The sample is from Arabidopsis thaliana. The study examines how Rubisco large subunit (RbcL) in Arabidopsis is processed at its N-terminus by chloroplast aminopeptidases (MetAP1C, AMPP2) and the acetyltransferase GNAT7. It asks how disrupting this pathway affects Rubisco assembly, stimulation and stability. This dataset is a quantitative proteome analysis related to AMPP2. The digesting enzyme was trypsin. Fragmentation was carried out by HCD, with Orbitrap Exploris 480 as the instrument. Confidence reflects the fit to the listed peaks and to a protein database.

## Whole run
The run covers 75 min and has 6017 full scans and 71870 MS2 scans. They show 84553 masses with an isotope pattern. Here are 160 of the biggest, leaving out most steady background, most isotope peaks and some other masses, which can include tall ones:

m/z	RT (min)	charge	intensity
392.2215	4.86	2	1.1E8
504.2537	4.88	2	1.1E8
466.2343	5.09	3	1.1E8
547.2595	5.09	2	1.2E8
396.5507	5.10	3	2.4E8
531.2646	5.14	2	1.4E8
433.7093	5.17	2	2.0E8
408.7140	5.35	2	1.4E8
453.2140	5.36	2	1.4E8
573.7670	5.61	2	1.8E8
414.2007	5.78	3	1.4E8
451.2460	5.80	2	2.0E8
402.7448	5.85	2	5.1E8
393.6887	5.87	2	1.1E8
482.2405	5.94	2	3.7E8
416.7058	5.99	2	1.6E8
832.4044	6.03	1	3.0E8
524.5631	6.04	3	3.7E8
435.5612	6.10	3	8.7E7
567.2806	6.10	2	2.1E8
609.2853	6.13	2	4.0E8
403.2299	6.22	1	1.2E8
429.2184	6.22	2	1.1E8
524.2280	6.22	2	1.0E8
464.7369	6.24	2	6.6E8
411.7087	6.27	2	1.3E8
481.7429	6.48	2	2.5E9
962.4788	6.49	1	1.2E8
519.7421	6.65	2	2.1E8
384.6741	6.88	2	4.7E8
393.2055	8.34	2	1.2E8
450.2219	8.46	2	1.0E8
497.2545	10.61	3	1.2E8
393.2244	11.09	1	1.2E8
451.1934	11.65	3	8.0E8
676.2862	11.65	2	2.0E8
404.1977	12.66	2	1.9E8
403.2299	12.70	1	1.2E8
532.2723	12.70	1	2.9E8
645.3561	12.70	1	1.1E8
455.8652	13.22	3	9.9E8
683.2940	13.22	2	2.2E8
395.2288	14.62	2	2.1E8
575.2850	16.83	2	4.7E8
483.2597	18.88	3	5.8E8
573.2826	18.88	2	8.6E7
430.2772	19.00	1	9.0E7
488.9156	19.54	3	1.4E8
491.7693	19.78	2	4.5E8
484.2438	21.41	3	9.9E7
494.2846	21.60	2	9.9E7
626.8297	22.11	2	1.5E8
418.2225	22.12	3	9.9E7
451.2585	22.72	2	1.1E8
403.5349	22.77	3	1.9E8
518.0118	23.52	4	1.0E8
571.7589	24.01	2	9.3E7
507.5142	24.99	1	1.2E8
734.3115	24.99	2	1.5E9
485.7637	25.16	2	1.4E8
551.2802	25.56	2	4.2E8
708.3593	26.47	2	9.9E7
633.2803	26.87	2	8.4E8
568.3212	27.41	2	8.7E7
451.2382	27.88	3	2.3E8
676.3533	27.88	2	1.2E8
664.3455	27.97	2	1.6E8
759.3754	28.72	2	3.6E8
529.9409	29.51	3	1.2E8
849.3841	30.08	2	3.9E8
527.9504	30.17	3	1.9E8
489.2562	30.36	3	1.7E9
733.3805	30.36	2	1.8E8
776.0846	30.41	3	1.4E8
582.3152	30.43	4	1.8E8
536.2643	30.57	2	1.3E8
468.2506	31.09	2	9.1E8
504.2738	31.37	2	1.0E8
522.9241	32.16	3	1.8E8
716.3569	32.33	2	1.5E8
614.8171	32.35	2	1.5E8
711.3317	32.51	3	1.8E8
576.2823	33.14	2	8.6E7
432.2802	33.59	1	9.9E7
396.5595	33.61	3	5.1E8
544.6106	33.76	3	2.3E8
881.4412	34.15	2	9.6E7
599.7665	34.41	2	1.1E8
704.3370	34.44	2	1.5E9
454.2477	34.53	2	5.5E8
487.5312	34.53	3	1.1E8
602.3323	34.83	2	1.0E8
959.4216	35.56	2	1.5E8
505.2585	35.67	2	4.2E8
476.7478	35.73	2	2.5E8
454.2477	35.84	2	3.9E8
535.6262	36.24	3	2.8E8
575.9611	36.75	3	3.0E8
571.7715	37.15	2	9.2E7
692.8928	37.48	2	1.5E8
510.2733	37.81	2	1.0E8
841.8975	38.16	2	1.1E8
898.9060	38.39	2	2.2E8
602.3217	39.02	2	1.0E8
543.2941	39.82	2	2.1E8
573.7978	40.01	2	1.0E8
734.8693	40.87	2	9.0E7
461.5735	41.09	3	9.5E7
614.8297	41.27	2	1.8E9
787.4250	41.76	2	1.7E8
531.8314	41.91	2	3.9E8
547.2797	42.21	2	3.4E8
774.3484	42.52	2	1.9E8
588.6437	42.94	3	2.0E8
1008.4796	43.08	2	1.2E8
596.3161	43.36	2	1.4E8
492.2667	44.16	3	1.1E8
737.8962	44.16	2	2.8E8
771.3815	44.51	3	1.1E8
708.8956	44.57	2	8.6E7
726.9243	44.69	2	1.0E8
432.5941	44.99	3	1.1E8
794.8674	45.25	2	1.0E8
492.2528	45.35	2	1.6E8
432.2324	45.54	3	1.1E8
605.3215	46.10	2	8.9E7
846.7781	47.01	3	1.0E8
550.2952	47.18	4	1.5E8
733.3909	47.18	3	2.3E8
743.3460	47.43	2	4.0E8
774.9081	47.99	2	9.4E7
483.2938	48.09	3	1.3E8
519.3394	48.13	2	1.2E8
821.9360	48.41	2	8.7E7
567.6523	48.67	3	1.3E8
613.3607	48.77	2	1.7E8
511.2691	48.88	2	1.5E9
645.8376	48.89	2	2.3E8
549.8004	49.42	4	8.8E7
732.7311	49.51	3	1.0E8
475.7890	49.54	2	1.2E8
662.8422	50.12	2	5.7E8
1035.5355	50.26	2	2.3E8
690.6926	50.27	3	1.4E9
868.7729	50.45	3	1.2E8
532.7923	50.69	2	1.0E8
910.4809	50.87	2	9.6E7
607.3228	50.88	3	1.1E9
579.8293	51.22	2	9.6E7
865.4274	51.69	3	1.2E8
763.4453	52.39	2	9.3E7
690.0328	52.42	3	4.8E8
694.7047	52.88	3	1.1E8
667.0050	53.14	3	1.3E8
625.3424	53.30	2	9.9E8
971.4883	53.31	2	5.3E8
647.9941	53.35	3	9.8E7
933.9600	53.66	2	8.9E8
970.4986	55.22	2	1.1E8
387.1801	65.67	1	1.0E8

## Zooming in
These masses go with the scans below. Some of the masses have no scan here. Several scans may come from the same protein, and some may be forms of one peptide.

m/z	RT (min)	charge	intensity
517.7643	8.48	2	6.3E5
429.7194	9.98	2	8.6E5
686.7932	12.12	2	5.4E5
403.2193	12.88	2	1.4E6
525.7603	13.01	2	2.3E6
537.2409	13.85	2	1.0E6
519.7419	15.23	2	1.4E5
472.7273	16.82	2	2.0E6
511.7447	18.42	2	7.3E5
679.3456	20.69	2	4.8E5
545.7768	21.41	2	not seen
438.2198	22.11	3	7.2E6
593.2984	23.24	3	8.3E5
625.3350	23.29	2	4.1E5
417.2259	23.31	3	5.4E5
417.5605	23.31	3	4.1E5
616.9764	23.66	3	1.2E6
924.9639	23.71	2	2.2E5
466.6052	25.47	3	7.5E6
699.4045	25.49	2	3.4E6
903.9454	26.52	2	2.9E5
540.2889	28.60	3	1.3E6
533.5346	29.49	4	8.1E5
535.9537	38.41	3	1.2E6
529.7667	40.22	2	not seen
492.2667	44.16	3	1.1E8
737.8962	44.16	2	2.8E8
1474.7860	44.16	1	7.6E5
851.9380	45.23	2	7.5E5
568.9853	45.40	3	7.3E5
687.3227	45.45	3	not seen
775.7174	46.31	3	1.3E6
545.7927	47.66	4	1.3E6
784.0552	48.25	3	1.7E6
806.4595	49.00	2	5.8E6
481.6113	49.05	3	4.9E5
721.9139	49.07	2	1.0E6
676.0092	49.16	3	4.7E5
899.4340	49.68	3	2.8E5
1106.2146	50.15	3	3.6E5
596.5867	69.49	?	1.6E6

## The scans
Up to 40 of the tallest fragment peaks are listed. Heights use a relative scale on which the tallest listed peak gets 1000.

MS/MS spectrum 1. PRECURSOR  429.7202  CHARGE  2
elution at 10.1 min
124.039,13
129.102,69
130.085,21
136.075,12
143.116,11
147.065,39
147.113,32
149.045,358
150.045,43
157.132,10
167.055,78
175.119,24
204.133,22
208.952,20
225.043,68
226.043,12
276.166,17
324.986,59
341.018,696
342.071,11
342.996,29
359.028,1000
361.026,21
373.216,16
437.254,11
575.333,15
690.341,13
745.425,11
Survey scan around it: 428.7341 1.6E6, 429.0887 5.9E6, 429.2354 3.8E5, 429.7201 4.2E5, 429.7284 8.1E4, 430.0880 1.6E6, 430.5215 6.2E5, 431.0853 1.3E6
Fragment annotation: 175.119 is y1 +R | 690.341 is y6
Best hit: APEVTDAR [high, 90%]

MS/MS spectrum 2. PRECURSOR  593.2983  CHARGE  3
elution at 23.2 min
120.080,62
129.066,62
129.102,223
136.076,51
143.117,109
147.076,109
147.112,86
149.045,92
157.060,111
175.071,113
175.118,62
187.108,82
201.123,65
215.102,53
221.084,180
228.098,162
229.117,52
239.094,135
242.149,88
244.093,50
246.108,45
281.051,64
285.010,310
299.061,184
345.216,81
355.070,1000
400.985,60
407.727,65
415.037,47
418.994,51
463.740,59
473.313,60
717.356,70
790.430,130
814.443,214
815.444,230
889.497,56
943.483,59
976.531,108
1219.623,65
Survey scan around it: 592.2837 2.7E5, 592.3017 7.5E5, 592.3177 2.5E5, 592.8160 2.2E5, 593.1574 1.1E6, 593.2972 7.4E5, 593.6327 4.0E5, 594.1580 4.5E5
Fragment annotation: 147.112 is y1 +K | 345.216 is y3 +PT | 473.313 is y4 +K | 790.430 is y7 +TSE | 889.497 is y8 +V | 976.531 is y9 +S | 1219.623 is y11 +NE | 717.356 is y13++ +DV | 175.071 is b2 +SS | 246.108 is b3 +A | 129.102 is y1-H2O | 157.060 is b2-H2O | 228.098 is b3-H2O | 147.076 is a2
Best hit: SSAVDVNESVTSEKPTK [very high, 99%]

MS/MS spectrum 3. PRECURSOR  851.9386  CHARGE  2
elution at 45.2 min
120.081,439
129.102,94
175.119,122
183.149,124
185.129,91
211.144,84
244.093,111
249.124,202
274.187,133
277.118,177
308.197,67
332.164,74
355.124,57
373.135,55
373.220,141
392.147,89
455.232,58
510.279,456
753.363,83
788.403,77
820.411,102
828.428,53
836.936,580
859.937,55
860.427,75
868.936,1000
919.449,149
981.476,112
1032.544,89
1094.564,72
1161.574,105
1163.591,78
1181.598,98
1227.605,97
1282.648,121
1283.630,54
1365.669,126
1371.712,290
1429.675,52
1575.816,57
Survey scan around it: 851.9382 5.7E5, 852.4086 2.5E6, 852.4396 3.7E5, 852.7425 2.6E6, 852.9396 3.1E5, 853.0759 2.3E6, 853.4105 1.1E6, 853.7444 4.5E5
Fragment annotation: 175.119 is y1 +R | 274.187 is y2 +V | 919.449 is y9 | 1161.574 is y11 +EI | 1371.712 is y13 +PI | 185.129 is b2 +AL | 332.164 is b3 +M[Oxidation]
Best hit: ALM[Oxidation]PIEISGETVGDVR [high, 90%]
Probably mixed in: FEDQEGLPPIM[Oxidation]TSLEVQDHPTR, charge 3, m/z 852.41; its peaks: 277.118 is b2 | 373.220 is y3 | 392.147 is b3 | 510.279 is y4 | 753.363 is y6 | 981.476 is y8 | 1094.564 is y9 | 1181.598 is y10 | 1282.648 is y11 | 1429.675 is y12

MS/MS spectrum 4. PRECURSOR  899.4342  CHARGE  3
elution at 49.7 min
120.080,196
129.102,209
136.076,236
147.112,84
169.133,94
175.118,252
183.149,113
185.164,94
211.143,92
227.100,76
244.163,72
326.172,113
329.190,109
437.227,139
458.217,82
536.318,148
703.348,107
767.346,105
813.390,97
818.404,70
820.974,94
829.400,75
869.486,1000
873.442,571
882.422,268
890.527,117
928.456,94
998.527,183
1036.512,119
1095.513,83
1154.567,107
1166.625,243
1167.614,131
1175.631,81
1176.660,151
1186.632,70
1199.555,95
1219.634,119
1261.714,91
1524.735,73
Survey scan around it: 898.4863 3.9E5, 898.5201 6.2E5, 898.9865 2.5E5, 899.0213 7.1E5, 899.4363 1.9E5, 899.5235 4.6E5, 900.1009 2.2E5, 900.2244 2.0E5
Fragment annotation: 175.118 is y1 +R | 873.442 is y8 | 437.227 is y8++ | 1036.512 is y9 +Y | 1199.555 is y10 +Y | 1524.735 is y13 +PLD | 458.217 is b4 | 1154.567 is b11-H2O | 326.172 is PLD internal | 136.076 is imm Y
Best hit: LSQEINPM[Oxidation]VGSPLDYYPLQSSGER [high, 90%]

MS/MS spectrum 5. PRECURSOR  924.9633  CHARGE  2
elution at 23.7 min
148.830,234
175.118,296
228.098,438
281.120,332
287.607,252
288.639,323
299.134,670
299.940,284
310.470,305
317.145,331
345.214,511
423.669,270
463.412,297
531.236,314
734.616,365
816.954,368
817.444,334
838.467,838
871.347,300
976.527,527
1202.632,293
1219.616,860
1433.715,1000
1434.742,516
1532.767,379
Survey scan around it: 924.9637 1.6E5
Relative to scan 2, the neutral mass is about 71.04 Da heavier. The peaks in common include that scan's y3, y9 and y11. Moved by the same mass: that scan's b3 to 317.145 (b4 here).
Fragment annotation: 345.214 is y3 +PTK | 976.527 is y9 | 1219.616 is y11 +NE | 1433.715 is y13 +DV | 1532.767 is y14 +V | 317.145 is b4 | 531.236 is b6 +VD | 228.098 is b3-H2O | 299.134 is b4-H2O
Best hit: ASSAVDVNESVTSEKPTK [high, 90%]

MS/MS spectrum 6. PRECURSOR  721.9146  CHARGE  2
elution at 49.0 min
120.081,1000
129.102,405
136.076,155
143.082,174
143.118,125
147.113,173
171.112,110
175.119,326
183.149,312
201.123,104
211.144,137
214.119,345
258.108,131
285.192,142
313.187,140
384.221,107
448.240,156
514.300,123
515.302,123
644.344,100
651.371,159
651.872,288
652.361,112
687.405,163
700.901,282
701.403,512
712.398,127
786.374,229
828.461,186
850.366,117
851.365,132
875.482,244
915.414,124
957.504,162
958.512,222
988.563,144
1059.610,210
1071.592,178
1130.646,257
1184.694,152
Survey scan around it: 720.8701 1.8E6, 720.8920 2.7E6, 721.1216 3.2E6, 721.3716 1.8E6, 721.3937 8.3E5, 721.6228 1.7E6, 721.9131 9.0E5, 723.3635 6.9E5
Fragment annotation: 147.113 is y1 +K | 448.240 is y4 +TAE | 875.482 is y8 | 988.563 is y9 +L | 1059.610 is y10 +A | 1130.646 is y11 +A | 143.082 is b2 +AA | 214.119 is b3 +A | 313.187 is b4 +V | 384.221 is b5 +A | 129.102 is y1-H2O | 285.192 is a4
Best hit: AAAVAALSQVLTAEK [very high, 99%]

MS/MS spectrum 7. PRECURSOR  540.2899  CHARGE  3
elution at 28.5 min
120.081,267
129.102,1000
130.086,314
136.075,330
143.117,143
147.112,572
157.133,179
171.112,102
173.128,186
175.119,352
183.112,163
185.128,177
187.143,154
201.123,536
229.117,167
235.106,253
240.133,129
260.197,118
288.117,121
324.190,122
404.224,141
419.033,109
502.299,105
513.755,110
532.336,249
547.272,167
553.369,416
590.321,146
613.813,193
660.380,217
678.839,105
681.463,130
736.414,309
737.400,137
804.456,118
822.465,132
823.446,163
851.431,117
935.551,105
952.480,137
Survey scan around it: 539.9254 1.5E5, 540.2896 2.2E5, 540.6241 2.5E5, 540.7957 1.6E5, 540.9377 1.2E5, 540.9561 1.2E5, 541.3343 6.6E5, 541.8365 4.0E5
Fragment annotation: 147.112 is y1 +K | 502.299 is y5 | 736.414 is y7 +PH | 851.431 is y8 +D | 547.272 is y10++ +NQ | 229.117 is b2 +EV | 129.102 is y1-H2O | 130.086 is y1-NH3 | 324.190 is b3-H2O | 201.123 is a2
Best hit: EVIAINQDPHGVQAK [high, 90%]

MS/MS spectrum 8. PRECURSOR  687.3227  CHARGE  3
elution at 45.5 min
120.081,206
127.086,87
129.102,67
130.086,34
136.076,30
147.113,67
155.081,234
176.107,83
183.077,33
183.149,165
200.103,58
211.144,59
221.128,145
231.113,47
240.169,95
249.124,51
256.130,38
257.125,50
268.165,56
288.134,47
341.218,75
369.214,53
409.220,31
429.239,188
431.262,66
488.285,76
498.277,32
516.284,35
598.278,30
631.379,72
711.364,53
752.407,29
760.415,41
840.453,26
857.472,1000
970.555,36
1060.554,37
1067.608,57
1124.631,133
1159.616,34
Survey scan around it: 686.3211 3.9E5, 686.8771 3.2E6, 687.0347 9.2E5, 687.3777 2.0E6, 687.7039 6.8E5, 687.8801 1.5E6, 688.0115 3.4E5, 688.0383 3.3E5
Fragment annotation: no ion series assigned
Best hit: unidentified

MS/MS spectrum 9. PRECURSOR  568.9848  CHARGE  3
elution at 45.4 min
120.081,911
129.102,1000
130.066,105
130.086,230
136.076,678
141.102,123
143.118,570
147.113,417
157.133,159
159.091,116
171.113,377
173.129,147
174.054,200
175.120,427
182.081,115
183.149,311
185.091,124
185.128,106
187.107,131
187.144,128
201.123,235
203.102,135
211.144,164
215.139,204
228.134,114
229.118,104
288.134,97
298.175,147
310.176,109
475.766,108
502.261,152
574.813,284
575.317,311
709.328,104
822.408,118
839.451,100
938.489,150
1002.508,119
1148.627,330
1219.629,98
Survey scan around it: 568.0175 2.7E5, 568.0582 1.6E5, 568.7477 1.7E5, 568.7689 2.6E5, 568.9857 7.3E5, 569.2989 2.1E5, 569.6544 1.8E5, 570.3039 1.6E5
Fragment annotation: 147.113 is y1 +K | 310.176 is y2 +Y | 938.489 is y7 | 1148.627 is y9 +PL | 574.813 is y9++ | 171.113 is b2 +VA | 129.102 is y1-H2O | 130.086 is y1-NH3 | 143.118 is a2 | 136.076 is imm Y | 575.317 is y9++ 13C
Best hit: VATTLAPLEEIKEYK [high, 90%]

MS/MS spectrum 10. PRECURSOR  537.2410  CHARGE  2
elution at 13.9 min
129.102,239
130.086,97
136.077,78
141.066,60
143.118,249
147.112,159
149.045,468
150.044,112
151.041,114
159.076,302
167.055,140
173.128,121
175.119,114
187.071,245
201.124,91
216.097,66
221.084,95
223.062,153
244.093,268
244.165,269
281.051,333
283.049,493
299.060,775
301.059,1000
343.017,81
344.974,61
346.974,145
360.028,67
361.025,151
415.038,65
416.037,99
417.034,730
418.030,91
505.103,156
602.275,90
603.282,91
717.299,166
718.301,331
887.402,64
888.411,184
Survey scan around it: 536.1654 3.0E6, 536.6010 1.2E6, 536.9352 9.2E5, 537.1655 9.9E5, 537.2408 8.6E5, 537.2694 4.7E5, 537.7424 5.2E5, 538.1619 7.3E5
Fragment annotation: 147.112 is y1 +K | 244.165 is y2 +P | 602.275 is y6 | 717.299 is y7 +D | 887.402 is y9 +GI | 187.071 is b2 +DA | 244.093 is b3 +G | 129.102 is y1-H2O | 130.086 is y1-NH3 | 159.076 is a2 | 216.097 is a3
Best hit: DAGIDGGDEPK [very high, 99%]

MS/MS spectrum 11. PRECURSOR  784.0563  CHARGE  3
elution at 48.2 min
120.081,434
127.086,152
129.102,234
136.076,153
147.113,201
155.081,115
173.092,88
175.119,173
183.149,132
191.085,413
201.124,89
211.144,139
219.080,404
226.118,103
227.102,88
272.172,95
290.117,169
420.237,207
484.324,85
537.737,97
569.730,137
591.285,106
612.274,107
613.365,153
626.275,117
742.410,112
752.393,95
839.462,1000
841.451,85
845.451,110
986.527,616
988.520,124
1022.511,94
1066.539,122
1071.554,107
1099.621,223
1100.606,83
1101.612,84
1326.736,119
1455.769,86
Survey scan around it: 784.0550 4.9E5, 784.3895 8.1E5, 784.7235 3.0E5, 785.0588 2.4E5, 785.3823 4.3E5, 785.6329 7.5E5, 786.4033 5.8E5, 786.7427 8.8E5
Fragment annotation: no ion series assigned
Best hit: no reliable match

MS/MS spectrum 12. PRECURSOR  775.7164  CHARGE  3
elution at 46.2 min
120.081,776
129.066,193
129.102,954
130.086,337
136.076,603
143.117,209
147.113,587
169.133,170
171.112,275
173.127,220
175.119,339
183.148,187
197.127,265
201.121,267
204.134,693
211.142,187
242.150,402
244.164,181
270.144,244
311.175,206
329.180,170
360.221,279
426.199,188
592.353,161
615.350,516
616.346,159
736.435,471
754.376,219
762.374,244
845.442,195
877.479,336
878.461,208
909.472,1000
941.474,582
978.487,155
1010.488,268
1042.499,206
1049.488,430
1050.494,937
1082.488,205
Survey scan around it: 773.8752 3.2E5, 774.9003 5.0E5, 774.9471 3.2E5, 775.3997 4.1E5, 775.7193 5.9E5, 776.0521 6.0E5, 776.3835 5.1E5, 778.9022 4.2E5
Fragment annotation: 147.113 is y1 +K | 204.134 is y2 +G | 360.221 is y4 +GV | 615.350 is y7 +GPT | 762.374 is y8 +M[Oxidation] | 941.474 is y18++ | 1042.499 is y20++ +SD | 129.066 is b2 +AG | 242.150 is b3 +L | 329.180 is b4 +S | 754.376 is b8 | 129.102 is y1-H2O | 130.086 is y1-NH3 | 909.472 is y18-CH4SO++ | 311.175 is b4-H2O | 426.199 is b5-H2O | 592.353 is PGRPIA internal | 120.081 is imm F
Best hit: AGLSDPGRPIASFM[Oxidation]FM[Oxidation]GPTGVGK [high, 90%]

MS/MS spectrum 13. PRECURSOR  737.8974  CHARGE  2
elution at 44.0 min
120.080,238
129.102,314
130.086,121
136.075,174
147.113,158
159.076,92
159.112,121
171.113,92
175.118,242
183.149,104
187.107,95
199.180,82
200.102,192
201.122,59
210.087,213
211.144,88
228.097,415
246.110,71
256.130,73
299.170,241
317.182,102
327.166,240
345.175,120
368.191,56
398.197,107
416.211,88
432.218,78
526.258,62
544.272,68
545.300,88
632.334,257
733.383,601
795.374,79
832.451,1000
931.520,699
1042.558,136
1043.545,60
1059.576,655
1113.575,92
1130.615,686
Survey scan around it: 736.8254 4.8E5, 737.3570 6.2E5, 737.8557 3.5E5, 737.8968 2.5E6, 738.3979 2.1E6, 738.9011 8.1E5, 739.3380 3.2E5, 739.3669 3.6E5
Fragment annotation: 175.118 is y1 +R | 432.218 is y3 +QE | 545.300 is y4 +L | 632.334 is y5 +S | 733.383 is y6 +T | 832.451 is y7 +V | 931.520 is y8 +V | 1059.576 is y9 +Q | 1130.615 is y10 +A | 159.076 is b2 +AS | 246.110 is b3 +S | 345.175 is b4 +V | 416.211 is b5 +A | 544.272 is b6 +Q | 1042.558 is y9-NH3 | 228.097 is b3-H2O | 327.166 is b4-H2O | 526.258 is b6-H2O | 317.182 is a4 | 159.112 is SV-CO internal | 171.113 is VA internal | 187.107 is SV internal | 200.102 is AQ internal | 201.122 is VT internal | 299.170 is VAQ internal
Best hit: ASSVAQVVTSLQER [very high, 99%]

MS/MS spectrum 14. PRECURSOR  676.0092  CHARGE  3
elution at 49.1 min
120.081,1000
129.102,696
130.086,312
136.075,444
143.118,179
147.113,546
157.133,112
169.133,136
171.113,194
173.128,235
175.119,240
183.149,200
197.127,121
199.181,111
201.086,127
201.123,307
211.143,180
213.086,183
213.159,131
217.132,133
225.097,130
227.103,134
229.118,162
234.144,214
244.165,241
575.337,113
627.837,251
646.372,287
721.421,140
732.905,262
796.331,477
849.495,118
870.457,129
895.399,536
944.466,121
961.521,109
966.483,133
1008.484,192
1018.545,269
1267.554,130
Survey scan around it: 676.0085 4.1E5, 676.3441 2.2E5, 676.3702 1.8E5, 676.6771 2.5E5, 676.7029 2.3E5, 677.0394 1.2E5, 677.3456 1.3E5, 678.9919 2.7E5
Fragment annotation: 147.113 is y1 +K | 234.144 is y2 +S | 575.337 is y5 +EIV | 646.372 is y6 +A | 961.521 is y9 +SDI | 1018.545 is y10 +G | 796.331 is b6 | 895.399 is b7 +V | 1008.484 is b8 +L | 1267.554 is b11 +GSD | 129.102 is y1-H2O | 130.086 is y1-NH3 | 143.118 is LG-CO internal | 171.113 is LG internal | 201.086 is AE internal | 201.123 is EV-CO internal | 213.159 is VL internal | 229.118 is EV internal | 120.081 is imm F
Best hit: SM[Oxidation]FREEVLGSDIAEIVSK [very high, 99%]

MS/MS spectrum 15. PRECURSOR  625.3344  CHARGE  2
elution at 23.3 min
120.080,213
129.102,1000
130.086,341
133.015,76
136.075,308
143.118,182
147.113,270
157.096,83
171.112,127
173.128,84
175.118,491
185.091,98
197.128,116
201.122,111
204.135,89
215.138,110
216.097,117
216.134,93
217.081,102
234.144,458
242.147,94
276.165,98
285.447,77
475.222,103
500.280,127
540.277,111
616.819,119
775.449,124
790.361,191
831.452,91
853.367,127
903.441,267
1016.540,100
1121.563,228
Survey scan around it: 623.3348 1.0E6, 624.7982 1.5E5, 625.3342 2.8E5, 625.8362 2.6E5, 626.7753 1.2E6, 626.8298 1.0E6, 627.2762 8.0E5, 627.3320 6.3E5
Fragment annotation: 147.113 is y1 +K | 234.144 is y2 +S | 775.449 is y7 | 1121.563 is y11 | 475.222 is b5 | 790.361 is b8 +SVE | 903.441 is b9 +L | 1016.540 is b10 +L | 129.102 is y1-H2O | 130.086 is y1-NH3 | 216.134 is y2-H2O | 616.819 is precursor-NH3++
Best hit: KGSSDSVELLSK [very high, 99%]

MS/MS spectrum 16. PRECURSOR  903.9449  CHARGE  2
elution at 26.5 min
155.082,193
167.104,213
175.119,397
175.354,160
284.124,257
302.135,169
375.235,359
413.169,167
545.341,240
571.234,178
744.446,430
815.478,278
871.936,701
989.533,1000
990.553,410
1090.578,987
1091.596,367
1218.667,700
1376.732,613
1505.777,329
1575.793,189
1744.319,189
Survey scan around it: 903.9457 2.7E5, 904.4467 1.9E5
Fragment annotation: 175.119 is y1 +R | 375.235 is y3 +TV | 545.341 is y5 +GL | 744.446 is y7 +AQ | 815.478 is y8 +A | 989.533 is y10 +SS | 1090.578 is y11 +T | 1218.667 is y12 +Q | 1376.732 is y14 +GT | 1505.777 is y15 +E | 302.135 is b3 +ATE | 155.082 is b2-H2O | 284.124 is b3-H2O | 413.169 is b4-H2O | 571.234 is b6-H2O
Best hit: ATEEGTQTSSAAQGLTVR [very high, 99%]

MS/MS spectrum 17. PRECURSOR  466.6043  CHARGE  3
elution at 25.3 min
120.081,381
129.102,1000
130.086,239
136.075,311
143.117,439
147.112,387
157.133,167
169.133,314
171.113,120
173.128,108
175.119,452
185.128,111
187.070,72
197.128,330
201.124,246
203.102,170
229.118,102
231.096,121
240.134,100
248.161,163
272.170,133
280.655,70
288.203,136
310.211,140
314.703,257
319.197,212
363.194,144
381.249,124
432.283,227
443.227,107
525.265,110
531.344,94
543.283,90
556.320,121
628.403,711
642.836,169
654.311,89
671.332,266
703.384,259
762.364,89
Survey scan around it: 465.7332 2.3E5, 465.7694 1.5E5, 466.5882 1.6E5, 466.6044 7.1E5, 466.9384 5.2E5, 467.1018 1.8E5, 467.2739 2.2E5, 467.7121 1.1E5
Fragment annotation: 147.112 is y1 +K | 248.161 is y2 +T | 319.197 is y3 +A | 432.283 is y4 +I | 531.344 is y5 +V | 628.403 is y6 +P | 314.703 is y6++ | 229.118 is b2 +VE | 543.283 is b5 +KGE | 671.332 is b6 +Q | 129.102 is y1-H2O | 130.086 is y1-NH3 | 525.265 is b5-H2O | 654.311 is b6-NH3 | 201.124 is a2 | 310.211 is PVI internal | 381.249 is PVIA internal | 443.227 is KGEQ internal
Best hit: VEKGEQVPVIATK [very high, 99%]

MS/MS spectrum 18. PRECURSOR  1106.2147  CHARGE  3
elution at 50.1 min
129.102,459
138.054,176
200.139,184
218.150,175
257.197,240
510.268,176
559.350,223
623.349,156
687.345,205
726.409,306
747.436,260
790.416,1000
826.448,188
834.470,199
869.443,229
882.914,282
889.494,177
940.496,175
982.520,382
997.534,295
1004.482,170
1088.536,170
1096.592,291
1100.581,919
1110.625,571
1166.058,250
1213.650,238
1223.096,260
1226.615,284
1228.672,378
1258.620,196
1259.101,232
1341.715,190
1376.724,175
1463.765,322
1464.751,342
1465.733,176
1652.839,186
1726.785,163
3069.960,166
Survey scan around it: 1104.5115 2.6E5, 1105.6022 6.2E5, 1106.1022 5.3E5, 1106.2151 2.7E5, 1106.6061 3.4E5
Fragment annotation: no ion series assigned
Best hit: none found

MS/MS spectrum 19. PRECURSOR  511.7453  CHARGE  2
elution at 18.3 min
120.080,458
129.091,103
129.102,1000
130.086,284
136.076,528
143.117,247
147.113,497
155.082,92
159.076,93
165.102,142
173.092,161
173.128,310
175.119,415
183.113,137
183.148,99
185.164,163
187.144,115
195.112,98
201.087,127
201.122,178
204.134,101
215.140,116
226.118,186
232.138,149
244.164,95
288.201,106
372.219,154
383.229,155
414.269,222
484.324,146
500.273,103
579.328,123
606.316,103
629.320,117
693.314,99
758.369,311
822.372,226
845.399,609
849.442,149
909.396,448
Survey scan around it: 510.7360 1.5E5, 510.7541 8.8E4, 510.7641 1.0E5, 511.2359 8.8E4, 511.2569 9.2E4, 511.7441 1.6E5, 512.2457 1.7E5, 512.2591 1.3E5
Fragment annotation: 175.119 is y1 +R | 288.201 is y2 +L | 693.314 is y5 +EEM[Oxidation] | 822.372 is y6 +E | 909.396 is y7 +S | 201.122 is b2 +IS | 629.320 is y5-CH4SO | 758.369 is y6-CH4SO | 845.399 is y7-CH4SO | 183.113 is b2-H2O | 173.128 is a2
Best hit: ISEEEM[Oxidation]LR [very high, 99%]

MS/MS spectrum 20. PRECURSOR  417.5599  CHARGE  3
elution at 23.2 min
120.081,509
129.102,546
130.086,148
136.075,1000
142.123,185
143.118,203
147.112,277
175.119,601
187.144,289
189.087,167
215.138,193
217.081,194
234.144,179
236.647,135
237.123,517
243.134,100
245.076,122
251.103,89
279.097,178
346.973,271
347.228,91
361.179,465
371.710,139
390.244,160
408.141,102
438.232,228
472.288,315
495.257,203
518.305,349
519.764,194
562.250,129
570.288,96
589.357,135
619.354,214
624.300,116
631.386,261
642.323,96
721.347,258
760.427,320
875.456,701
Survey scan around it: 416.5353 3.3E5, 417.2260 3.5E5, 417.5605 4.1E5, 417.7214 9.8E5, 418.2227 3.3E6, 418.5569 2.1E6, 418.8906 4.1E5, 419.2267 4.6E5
Fragment annotation: 147.112 is y1 +K | 234.144 is y2 +S | 347.228 is y3 +L | 589.357 is y5 +EL | 562.250 is b6 | 129.102 is y1-H2O | 130.086 is y1-NH3
Best hit: KGSSDSVELLSK as its M+1 isotope [high, 90%]

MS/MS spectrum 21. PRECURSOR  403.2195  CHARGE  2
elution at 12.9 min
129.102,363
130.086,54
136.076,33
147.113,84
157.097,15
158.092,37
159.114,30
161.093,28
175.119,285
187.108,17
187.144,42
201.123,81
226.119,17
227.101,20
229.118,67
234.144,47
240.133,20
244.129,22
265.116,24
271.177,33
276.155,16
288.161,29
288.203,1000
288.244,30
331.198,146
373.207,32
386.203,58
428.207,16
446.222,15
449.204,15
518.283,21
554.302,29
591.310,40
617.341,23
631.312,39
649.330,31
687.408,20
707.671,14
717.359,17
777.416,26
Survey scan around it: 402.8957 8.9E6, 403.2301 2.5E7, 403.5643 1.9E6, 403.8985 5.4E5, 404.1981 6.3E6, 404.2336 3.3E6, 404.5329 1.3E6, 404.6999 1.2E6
Fragment annotation: no ion series assigned
Best hit: none found

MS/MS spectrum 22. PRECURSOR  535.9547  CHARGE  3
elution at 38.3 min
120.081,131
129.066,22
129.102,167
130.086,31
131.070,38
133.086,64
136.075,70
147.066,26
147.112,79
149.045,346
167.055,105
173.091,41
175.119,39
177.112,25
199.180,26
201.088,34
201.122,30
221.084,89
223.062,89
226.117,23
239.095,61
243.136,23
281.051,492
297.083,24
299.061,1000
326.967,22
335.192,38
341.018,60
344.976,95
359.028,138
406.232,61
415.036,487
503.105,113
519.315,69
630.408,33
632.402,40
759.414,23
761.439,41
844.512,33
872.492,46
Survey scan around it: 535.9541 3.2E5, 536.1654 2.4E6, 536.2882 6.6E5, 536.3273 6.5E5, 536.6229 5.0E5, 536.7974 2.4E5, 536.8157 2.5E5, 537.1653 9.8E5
Fragment annotation: 147.112 is y1 +K | 335.192 is y3 +ST | 406.232 is y4 +A | 519.315 is y5 +I | 632.402 is y6 +I | 761.439 is y7 +E | 173.091 is b3++ +TN[Deamidated]K | 129.102 is y1-H2O | 130.086 is y1-NH3 | 120.081 is imm F
Best hit: TN[Deamidated]KPQFQEIIASTK [low, 60%] or TNKPQ[Deamidated]FQEIIASTK [very low, 15%] or TNKPQFQ[Deamidated]EIIASTK [very low, 10%]
The site of the modification is ambiguous.

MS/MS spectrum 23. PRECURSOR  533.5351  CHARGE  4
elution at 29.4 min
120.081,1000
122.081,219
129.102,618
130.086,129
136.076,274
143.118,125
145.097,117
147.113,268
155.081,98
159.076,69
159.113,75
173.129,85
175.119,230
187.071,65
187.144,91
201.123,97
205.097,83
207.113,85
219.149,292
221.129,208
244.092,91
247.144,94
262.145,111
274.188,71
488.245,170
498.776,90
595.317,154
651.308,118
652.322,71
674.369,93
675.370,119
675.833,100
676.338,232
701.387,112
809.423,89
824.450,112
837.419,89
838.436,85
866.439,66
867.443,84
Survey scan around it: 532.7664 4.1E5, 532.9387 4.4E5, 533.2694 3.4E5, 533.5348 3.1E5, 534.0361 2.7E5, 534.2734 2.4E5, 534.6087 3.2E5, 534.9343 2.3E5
Fragment annotation: 147.113 is y1 +K | 262.145 is y2 +D | 595.317 is y5 +PHV | 824.450 is y7 +TK | 498.776 is y9++ +TA | 837.419 is b7 | 129.102 is y1-H2O | 130.086 is y1-NH3 | 207.113 is a2 | 809.423 is a7 | 120.081 is imm F | 136.076 is imm Y
Best hit: FSKPYVDQVATATKPHVDK [high, 90%]

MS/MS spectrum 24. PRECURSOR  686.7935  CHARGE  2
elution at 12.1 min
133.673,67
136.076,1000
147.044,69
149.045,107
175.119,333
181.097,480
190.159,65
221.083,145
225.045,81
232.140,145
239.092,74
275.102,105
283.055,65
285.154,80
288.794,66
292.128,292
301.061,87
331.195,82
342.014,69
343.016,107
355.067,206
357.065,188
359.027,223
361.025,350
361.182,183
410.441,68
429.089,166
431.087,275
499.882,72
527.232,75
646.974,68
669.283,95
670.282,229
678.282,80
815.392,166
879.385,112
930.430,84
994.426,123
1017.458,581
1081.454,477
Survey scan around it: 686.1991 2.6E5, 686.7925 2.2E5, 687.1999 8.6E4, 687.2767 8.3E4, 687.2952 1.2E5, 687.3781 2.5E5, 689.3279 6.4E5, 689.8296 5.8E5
Fragment annotation: 175.119 is y1 +R | 879.385 is y7 | 994.426 is y8 +D | 1081.454 is y9 +S | 292.128 is b2 +YQ | 930.430 is y8-CH4SO | 1017.458 is y9-CH4SO | 275.102 is b2-NH3 | 678.282 is precursor-NH3++ | 136.076 is imm Y
Best hit: YQSDSNENM[Oxidation]IR [high, 90%]

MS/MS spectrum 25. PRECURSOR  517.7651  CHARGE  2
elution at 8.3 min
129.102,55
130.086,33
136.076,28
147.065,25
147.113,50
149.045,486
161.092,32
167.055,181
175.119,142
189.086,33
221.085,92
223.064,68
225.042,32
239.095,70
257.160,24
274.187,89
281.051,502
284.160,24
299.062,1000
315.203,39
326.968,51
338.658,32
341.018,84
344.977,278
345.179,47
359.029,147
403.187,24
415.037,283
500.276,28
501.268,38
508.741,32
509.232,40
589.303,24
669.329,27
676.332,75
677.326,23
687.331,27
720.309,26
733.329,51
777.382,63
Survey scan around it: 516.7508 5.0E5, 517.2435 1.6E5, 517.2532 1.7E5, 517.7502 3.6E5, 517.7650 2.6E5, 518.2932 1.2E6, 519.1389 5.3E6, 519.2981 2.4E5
Fragment annotation: 175.119 is y1 +R | 589.303 is y5 | 676.332 is y6 +S | 777.382 is y7 +T
Best hit: SGLTSQASQR [high, 90%]

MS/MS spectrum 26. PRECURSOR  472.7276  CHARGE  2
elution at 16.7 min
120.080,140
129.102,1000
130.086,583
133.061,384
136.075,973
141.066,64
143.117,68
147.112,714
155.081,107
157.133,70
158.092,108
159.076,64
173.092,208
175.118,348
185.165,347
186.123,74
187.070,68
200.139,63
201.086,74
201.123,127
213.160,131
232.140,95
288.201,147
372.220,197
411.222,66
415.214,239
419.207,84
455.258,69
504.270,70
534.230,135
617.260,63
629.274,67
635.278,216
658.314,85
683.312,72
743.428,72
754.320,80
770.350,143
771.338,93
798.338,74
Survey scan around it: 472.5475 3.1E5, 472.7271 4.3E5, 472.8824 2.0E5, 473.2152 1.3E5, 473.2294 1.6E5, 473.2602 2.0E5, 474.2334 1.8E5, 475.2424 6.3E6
Fragment annotation: 147.112 is y1 +K | 411.222 is y3 +TY | 415.214 is y6++ +FRD | 419.207 is b3 +DFR | 534.230 is b4 +D | 635.278 is b5 +T | 798.338 is b6 +Y | 129.102 is y1-H2O | 130.086 is y1-NH3 | 617.260 is b5-H2O | 770.350 is a6 | 120.080 is imm F | 136.075 is imm Y
Best hit: DFRDTYK [very high, 98%]

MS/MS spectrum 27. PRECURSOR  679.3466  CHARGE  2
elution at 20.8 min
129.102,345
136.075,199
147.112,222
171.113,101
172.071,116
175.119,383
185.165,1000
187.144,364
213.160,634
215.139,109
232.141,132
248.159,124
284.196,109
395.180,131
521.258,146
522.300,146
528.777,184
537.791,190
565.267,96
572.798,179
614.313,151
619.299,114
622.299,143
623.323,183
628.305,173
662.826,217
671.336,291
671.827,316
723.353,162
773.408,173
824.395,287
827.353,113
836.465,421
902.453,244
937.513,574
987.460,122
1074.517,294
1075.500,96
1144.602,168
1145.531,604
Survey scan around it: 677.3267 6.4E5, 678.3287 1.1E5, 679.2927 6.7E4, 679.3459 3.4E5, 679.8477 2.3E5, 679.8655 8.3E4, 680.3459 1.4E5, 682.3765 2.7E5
Fragment annotation: 147.112 is y1 +K | 248.159 is y2 +T | 521.258 is y5 +SGE | 622.299 is y6 +T | 723.353 is y7 +T | 824.395 is y8 +T | 987.460 is y9 +Y | 1145.531 is y11 +AS | 213.160 is b2 +IV | 284.196 is b3 +A | 129.102 is y1-H2O | 185.165 is a2 | 136.075 is imm Y
Best hit: IVASYTTTSGETK [very high, 99%]

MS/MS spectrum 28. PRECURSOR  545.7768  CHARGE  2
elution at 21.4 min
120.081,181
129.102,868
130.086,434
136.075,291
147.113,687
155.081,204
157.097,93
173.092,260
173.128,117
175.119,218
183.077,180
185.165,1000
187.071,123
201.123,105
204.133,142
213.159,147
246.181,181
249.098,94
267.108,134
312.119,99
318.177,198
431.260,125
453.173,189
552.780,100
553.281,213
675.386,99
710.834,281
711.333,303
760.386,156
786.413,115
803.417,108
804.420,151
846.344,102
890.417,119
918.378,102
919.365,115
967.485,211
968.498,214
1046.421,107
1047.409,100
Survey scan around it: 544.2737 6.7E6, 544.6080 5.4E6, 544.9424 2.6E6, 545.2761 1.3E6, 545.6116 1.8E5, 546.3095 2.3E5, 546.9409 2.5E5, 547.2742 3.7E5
Fragment annotation: 147.113 is y1 +K | 204.133 is y2 +G | 318.177 is y3 +N | 431.260 is y4 +I | 129.102 is y1-H2O | 130.086 is y1-NH3 | 183.077 is b2-H2O | 312.119 is b3-H2O | 173.092 is a2
Best hit: EAEESIINGK as its M+1 isotope [high, 85%]

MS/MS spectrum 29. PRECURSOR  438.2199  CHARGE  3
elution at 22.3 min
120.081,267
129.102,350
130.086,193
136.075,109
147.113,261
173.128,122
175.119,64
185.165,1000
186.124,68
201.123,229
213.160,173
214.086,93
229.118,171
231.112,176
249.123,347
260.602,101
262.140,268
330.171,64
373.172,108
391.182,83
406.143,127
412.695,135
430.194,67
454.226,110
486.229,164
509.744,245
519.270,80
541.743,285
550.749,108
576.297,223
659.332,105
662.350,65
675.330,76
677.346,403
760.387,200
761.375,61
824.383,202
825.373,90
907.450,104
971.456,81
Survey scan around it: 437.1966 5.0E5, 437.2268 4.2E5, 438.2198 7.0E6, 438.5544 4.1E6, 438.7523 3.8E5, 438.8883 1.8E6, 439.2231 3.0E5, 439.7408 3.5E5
Fragment annotation: 147.113 is y1 +K | 262.140 is y2 +D | 391.182 is y3 +E | 576.297 is y5 +GK | 677.346 is y6 +T | 824.383 is y7 +M[Oxidation] | 412.695 is y7++ | 971.456 is y8 +F | 486.229 is y8++ | 550.749 is y9++ +E | 213.160 is b2 +LV | 129.102 is y1-H2O | 130.086 is y1-NH3 | 373.172 is y3-H2O | 659.332 is y6-H2O | 330.171 is y6-H2O++ | 760.387 is y7-CH4SO | 907.450 is y8-CH4SO | 454.226 is y8-CH4SO++ | 541.743 is y9-H2O++ | 185.165 is a2 | 186.124 is GK internal | 201.123 is VE-CO internal | 229.118 is VE internal | 430.194 is GKED internal | 120.081 is imm F
Best hit: LVEFM[Oxidation]TGKEDK [very high, 99%]

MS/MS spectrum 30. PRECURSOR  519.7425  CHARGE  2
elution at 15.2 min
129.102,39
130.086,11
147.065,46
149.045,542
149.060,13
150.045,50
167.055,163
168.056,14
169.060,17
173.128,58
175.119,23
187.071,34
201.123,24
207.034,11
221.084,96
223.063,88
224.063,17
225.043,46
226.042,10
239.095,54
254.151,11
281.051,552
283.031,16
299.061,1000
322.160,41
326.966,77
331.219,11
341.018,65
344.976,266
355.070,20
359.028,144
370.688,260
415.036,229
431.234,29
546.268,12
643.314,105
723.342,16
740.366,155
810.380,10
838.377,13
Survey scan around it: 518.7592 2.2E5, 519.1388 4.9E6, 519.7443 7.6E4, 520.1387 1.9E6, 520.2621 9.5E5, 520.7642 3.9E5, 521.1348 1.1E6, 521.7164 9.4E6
Fragment annotation: no ion series assigned
Best hit: not identified

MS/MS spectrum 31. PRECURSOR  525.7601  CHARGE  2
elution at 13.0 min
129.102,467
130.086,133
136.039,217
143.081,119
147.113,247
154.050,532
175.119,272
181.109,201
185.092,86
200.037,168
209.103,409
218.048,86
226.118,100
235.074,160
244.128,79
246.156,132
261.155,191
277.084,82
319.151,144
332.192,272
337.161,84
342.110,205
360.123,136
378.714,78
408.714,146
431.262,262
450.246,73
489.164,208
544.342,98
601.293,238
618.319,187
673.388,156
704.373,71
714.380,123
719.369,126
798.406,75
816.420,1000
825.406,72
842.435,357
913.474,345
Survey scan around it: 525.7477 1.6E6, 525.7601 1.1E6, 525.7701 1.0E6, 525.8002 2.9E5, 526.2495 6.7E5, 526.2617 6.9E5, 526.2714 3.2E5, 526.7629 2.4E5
Fragment annotation: 147.113 is y1 +K | 261.155 is y2 +N | 332.192 is y3 +A | 431.262 is y4 +V | 544.342 is y5 +I | 673.388 is y6 +E | 129.102 is y1-H2O | 130.086 is y1-NH3 | 244.128 is y2-NH3 | 360.123 is b3-H2O | 489.164 is b4-H2O
Best hit: ETM[Oxidation]EIVANK [very high, 99%]
Probably mixed in: HAQLPEEAR, charge 2, m/z 525.77; its peaks: 175.119 is y1 | 209.103 is b2 | 246.156 is y2 | 337.161 is b3 | 450.246 is b4 | 601.293 is y5 | 714.380 is y6 | 842.435 is y7 | 913.474 is y8

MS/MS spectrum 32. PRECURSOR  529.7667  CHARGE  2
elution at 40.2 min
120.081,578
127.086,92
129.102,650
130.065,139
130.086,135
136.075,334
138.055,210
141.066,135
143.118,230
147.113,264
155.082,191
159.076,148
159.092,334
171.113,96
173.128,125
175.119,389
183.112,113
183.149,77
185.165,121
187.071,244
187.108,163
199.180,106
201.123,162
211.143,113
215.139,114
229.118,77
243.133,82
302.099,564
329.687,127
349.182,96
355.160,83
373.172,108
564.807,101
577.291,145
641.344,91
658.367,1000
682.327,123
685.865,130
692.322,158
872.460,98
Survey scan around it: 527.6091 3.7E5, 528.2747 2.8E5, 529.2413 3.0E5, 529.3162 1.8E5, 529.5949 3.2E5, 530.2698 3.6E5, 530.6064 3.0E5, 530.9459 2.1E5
Fragment annotation: 175.119 is y1 +R | 658.367 is y5 | 329.687 is y5++ | 872.460 is y7 +DV | 187.071 is b2 +AD | 302.099 is b3 +D | 641.344 is y5-NH3 | 159.076 is a2 | 159.092 is imm W
Best hit: ADDVPLSWR [high, 95%]

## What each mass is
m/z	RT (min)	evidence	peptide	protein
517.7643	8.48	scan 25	SGLTSQASQR	VLN3
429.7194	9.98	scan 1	APEVTDAR	At5g16590
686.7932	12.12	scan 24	YQSDSNENM[Oxidation]IR	At5g16590
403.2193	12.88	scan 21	unassigned	-
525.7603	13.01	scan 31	ETM[Oxidation]EIVANK	AGAL1
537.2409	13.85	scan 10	DAGIDGGDEPK	Uncharacterized protein (A0A5S9X107)
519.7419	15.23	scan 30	unassigned	-
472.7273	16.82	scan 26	DFRDTYK	CHLI1
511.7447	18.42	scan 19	ISEEEM[Oxidation]LR	Uncharacterized protein (A0A5S9X107)
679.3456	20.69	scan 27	IVASYTTTSGETK	DWF5
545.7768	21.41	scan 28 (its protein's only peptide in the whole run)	EAEESIINGK as its M+1 isotope	Eukaryotic translation initiation factor 3 subunit M (Q9LF21) (rests on one peptide)
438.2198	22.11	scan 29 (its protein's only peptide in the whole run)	LVEFM[Oxidation]TGKEDK	RPL18B (rests on one peptide)
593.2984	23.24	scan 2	SSAVDVNESVTSEKPTK	ISPF
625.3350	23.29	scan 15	KGSSDSVELLSK	Uncharacterized protein (A0A5S9X107)
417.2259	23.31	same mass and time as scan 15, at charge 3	KGSSDSVELLSK	Uncharacterized protein (A0A5S9X107)
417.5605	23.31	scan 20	KGSSDSVELLSK as its M+1 isotope	Uncharacterized protein (A0A5S9X107)
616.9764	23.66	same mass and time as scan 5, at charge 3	ASSAVDVNESVTSEKPTK	ISPF
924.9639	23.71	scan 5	ASSAVDVNESVTSEKPTK	ISPF
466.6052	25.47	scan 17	VEKGEQVPVIATK	CHLI1
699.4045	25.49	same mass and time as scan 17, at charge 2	VEKGEQVPVIATK	CHLI1
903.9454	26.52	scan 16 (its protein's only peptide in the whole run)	ATEEGTQTSSAAQGLTVR	Eukaryotic translation initiation factor 3 subunit M (Q9LF21) (rests on one peptide)
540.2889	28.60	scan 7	EVIAINQDPHGVQAK	AGAL1
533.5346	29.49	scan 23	FSKPYVDQVATATKPHVDK	Uncharacterized protein (A0A5S9X107)
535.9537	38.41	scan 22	TN[Deamidated]KPQFQEIIASTK (site uncertain)	atpA
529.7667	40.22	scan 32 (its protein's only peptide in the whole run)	ADDVPLSWR	APS3 (or a close relative) (rests on one peptide)
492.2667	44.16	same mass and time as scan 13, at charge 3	ASSVAQVVTSLQER	atpA
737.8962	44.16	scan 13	ASSVAQVVTSLQER	atpA
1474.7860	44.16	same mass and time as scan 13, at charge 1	ASSVAQVVTSLQER	atpA
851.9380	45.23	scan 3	ALM[Oxidation]PIEISGETVGDVR	LOG8
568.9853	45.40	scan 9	VATTLAPLEEIKEYK	PIFI
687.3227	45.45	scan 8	unassigned	-
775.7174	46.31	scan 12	AGLSDPGRPIASFM[Oxidation]FM[Oxidation]GPTGVGK	CLPB3
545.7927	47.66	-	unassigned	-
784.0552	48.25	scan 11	unassigned	-
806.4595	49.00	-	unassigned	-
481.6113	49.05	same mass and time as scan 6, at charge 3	AAAVAALSQVLTAEK	VLN3
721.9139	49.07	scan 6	AAAVAALSQVLTAEK	VLN3
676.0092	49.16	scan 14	SM[Oxidation]FREEVLGSDIAEIVSK	CLPB3
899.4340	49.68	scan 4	LSQEINPM[Oxidation]VGSPLDYYPLQSSGER	XK1
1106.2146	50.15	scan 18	unassigned	-
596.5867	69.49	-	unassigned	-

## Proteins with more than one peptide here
- Scans 1 and 24: 2 peptides of Probable inactive receptor kinase At5g16590 (At5g16590, Q9FMD7). These scans cover residues 507-514 and 574-584 of its 625 residues.
- Scans 2 and 5: 2 peptides of 2-C-methyl-D-erythritol 2,4-cyclodiphosphate synthase, chloroplastic (ISPF, Q9CAK8). These scans cover residues 54-71 of its 231 residues.
- Scans 6 and 25: 2 peptides of Villin-3 (VLN3, O81645). These scans cover residues 819-843 of its 965 residues.
- Scans 7 and 31: 2 peptides of Alpha-galactosidase 1 (AGAL1, Q9FT97). These scans cover residues 301-324 of its 410 residues.
- Scans 10, 15, 19, 20 and 23: 4 peptides of Uncharacterized protein (C24_LOCUS8676, A0A5S9X107). These scans cover residues 26-36, 101-112, 182-189 and 320-338 of its 458 residues.
- Scans 12 and 14: 2 peptides of Chaperone protein ClpB3, chloroplastic (CLPB3, Q9LF37). These scans cover residues 605-622 and 669-691 of its 968 residues.
- Scans 13 and 22: 2 peptides of ATP synthase subunit alpha, chloroplastic (atpA, P56757). These scans cover residues 203-216 and 467-480 of its 507 residues.
- Scans 16 and 28: 2 peptides of Eukaryotic translation initiation factor 3 subunit M (At5g15610, Q9LF21). These scans cover residues 43-52 and 425-442 of its 442 residues.
- Scans 17 and 26: 2 peptides of Magnesium-chelatase subunit ChlI-1, chloroplastic (CHLI1, P16127). These scans cover residues 165-177 and 314-320 of its 424 residues.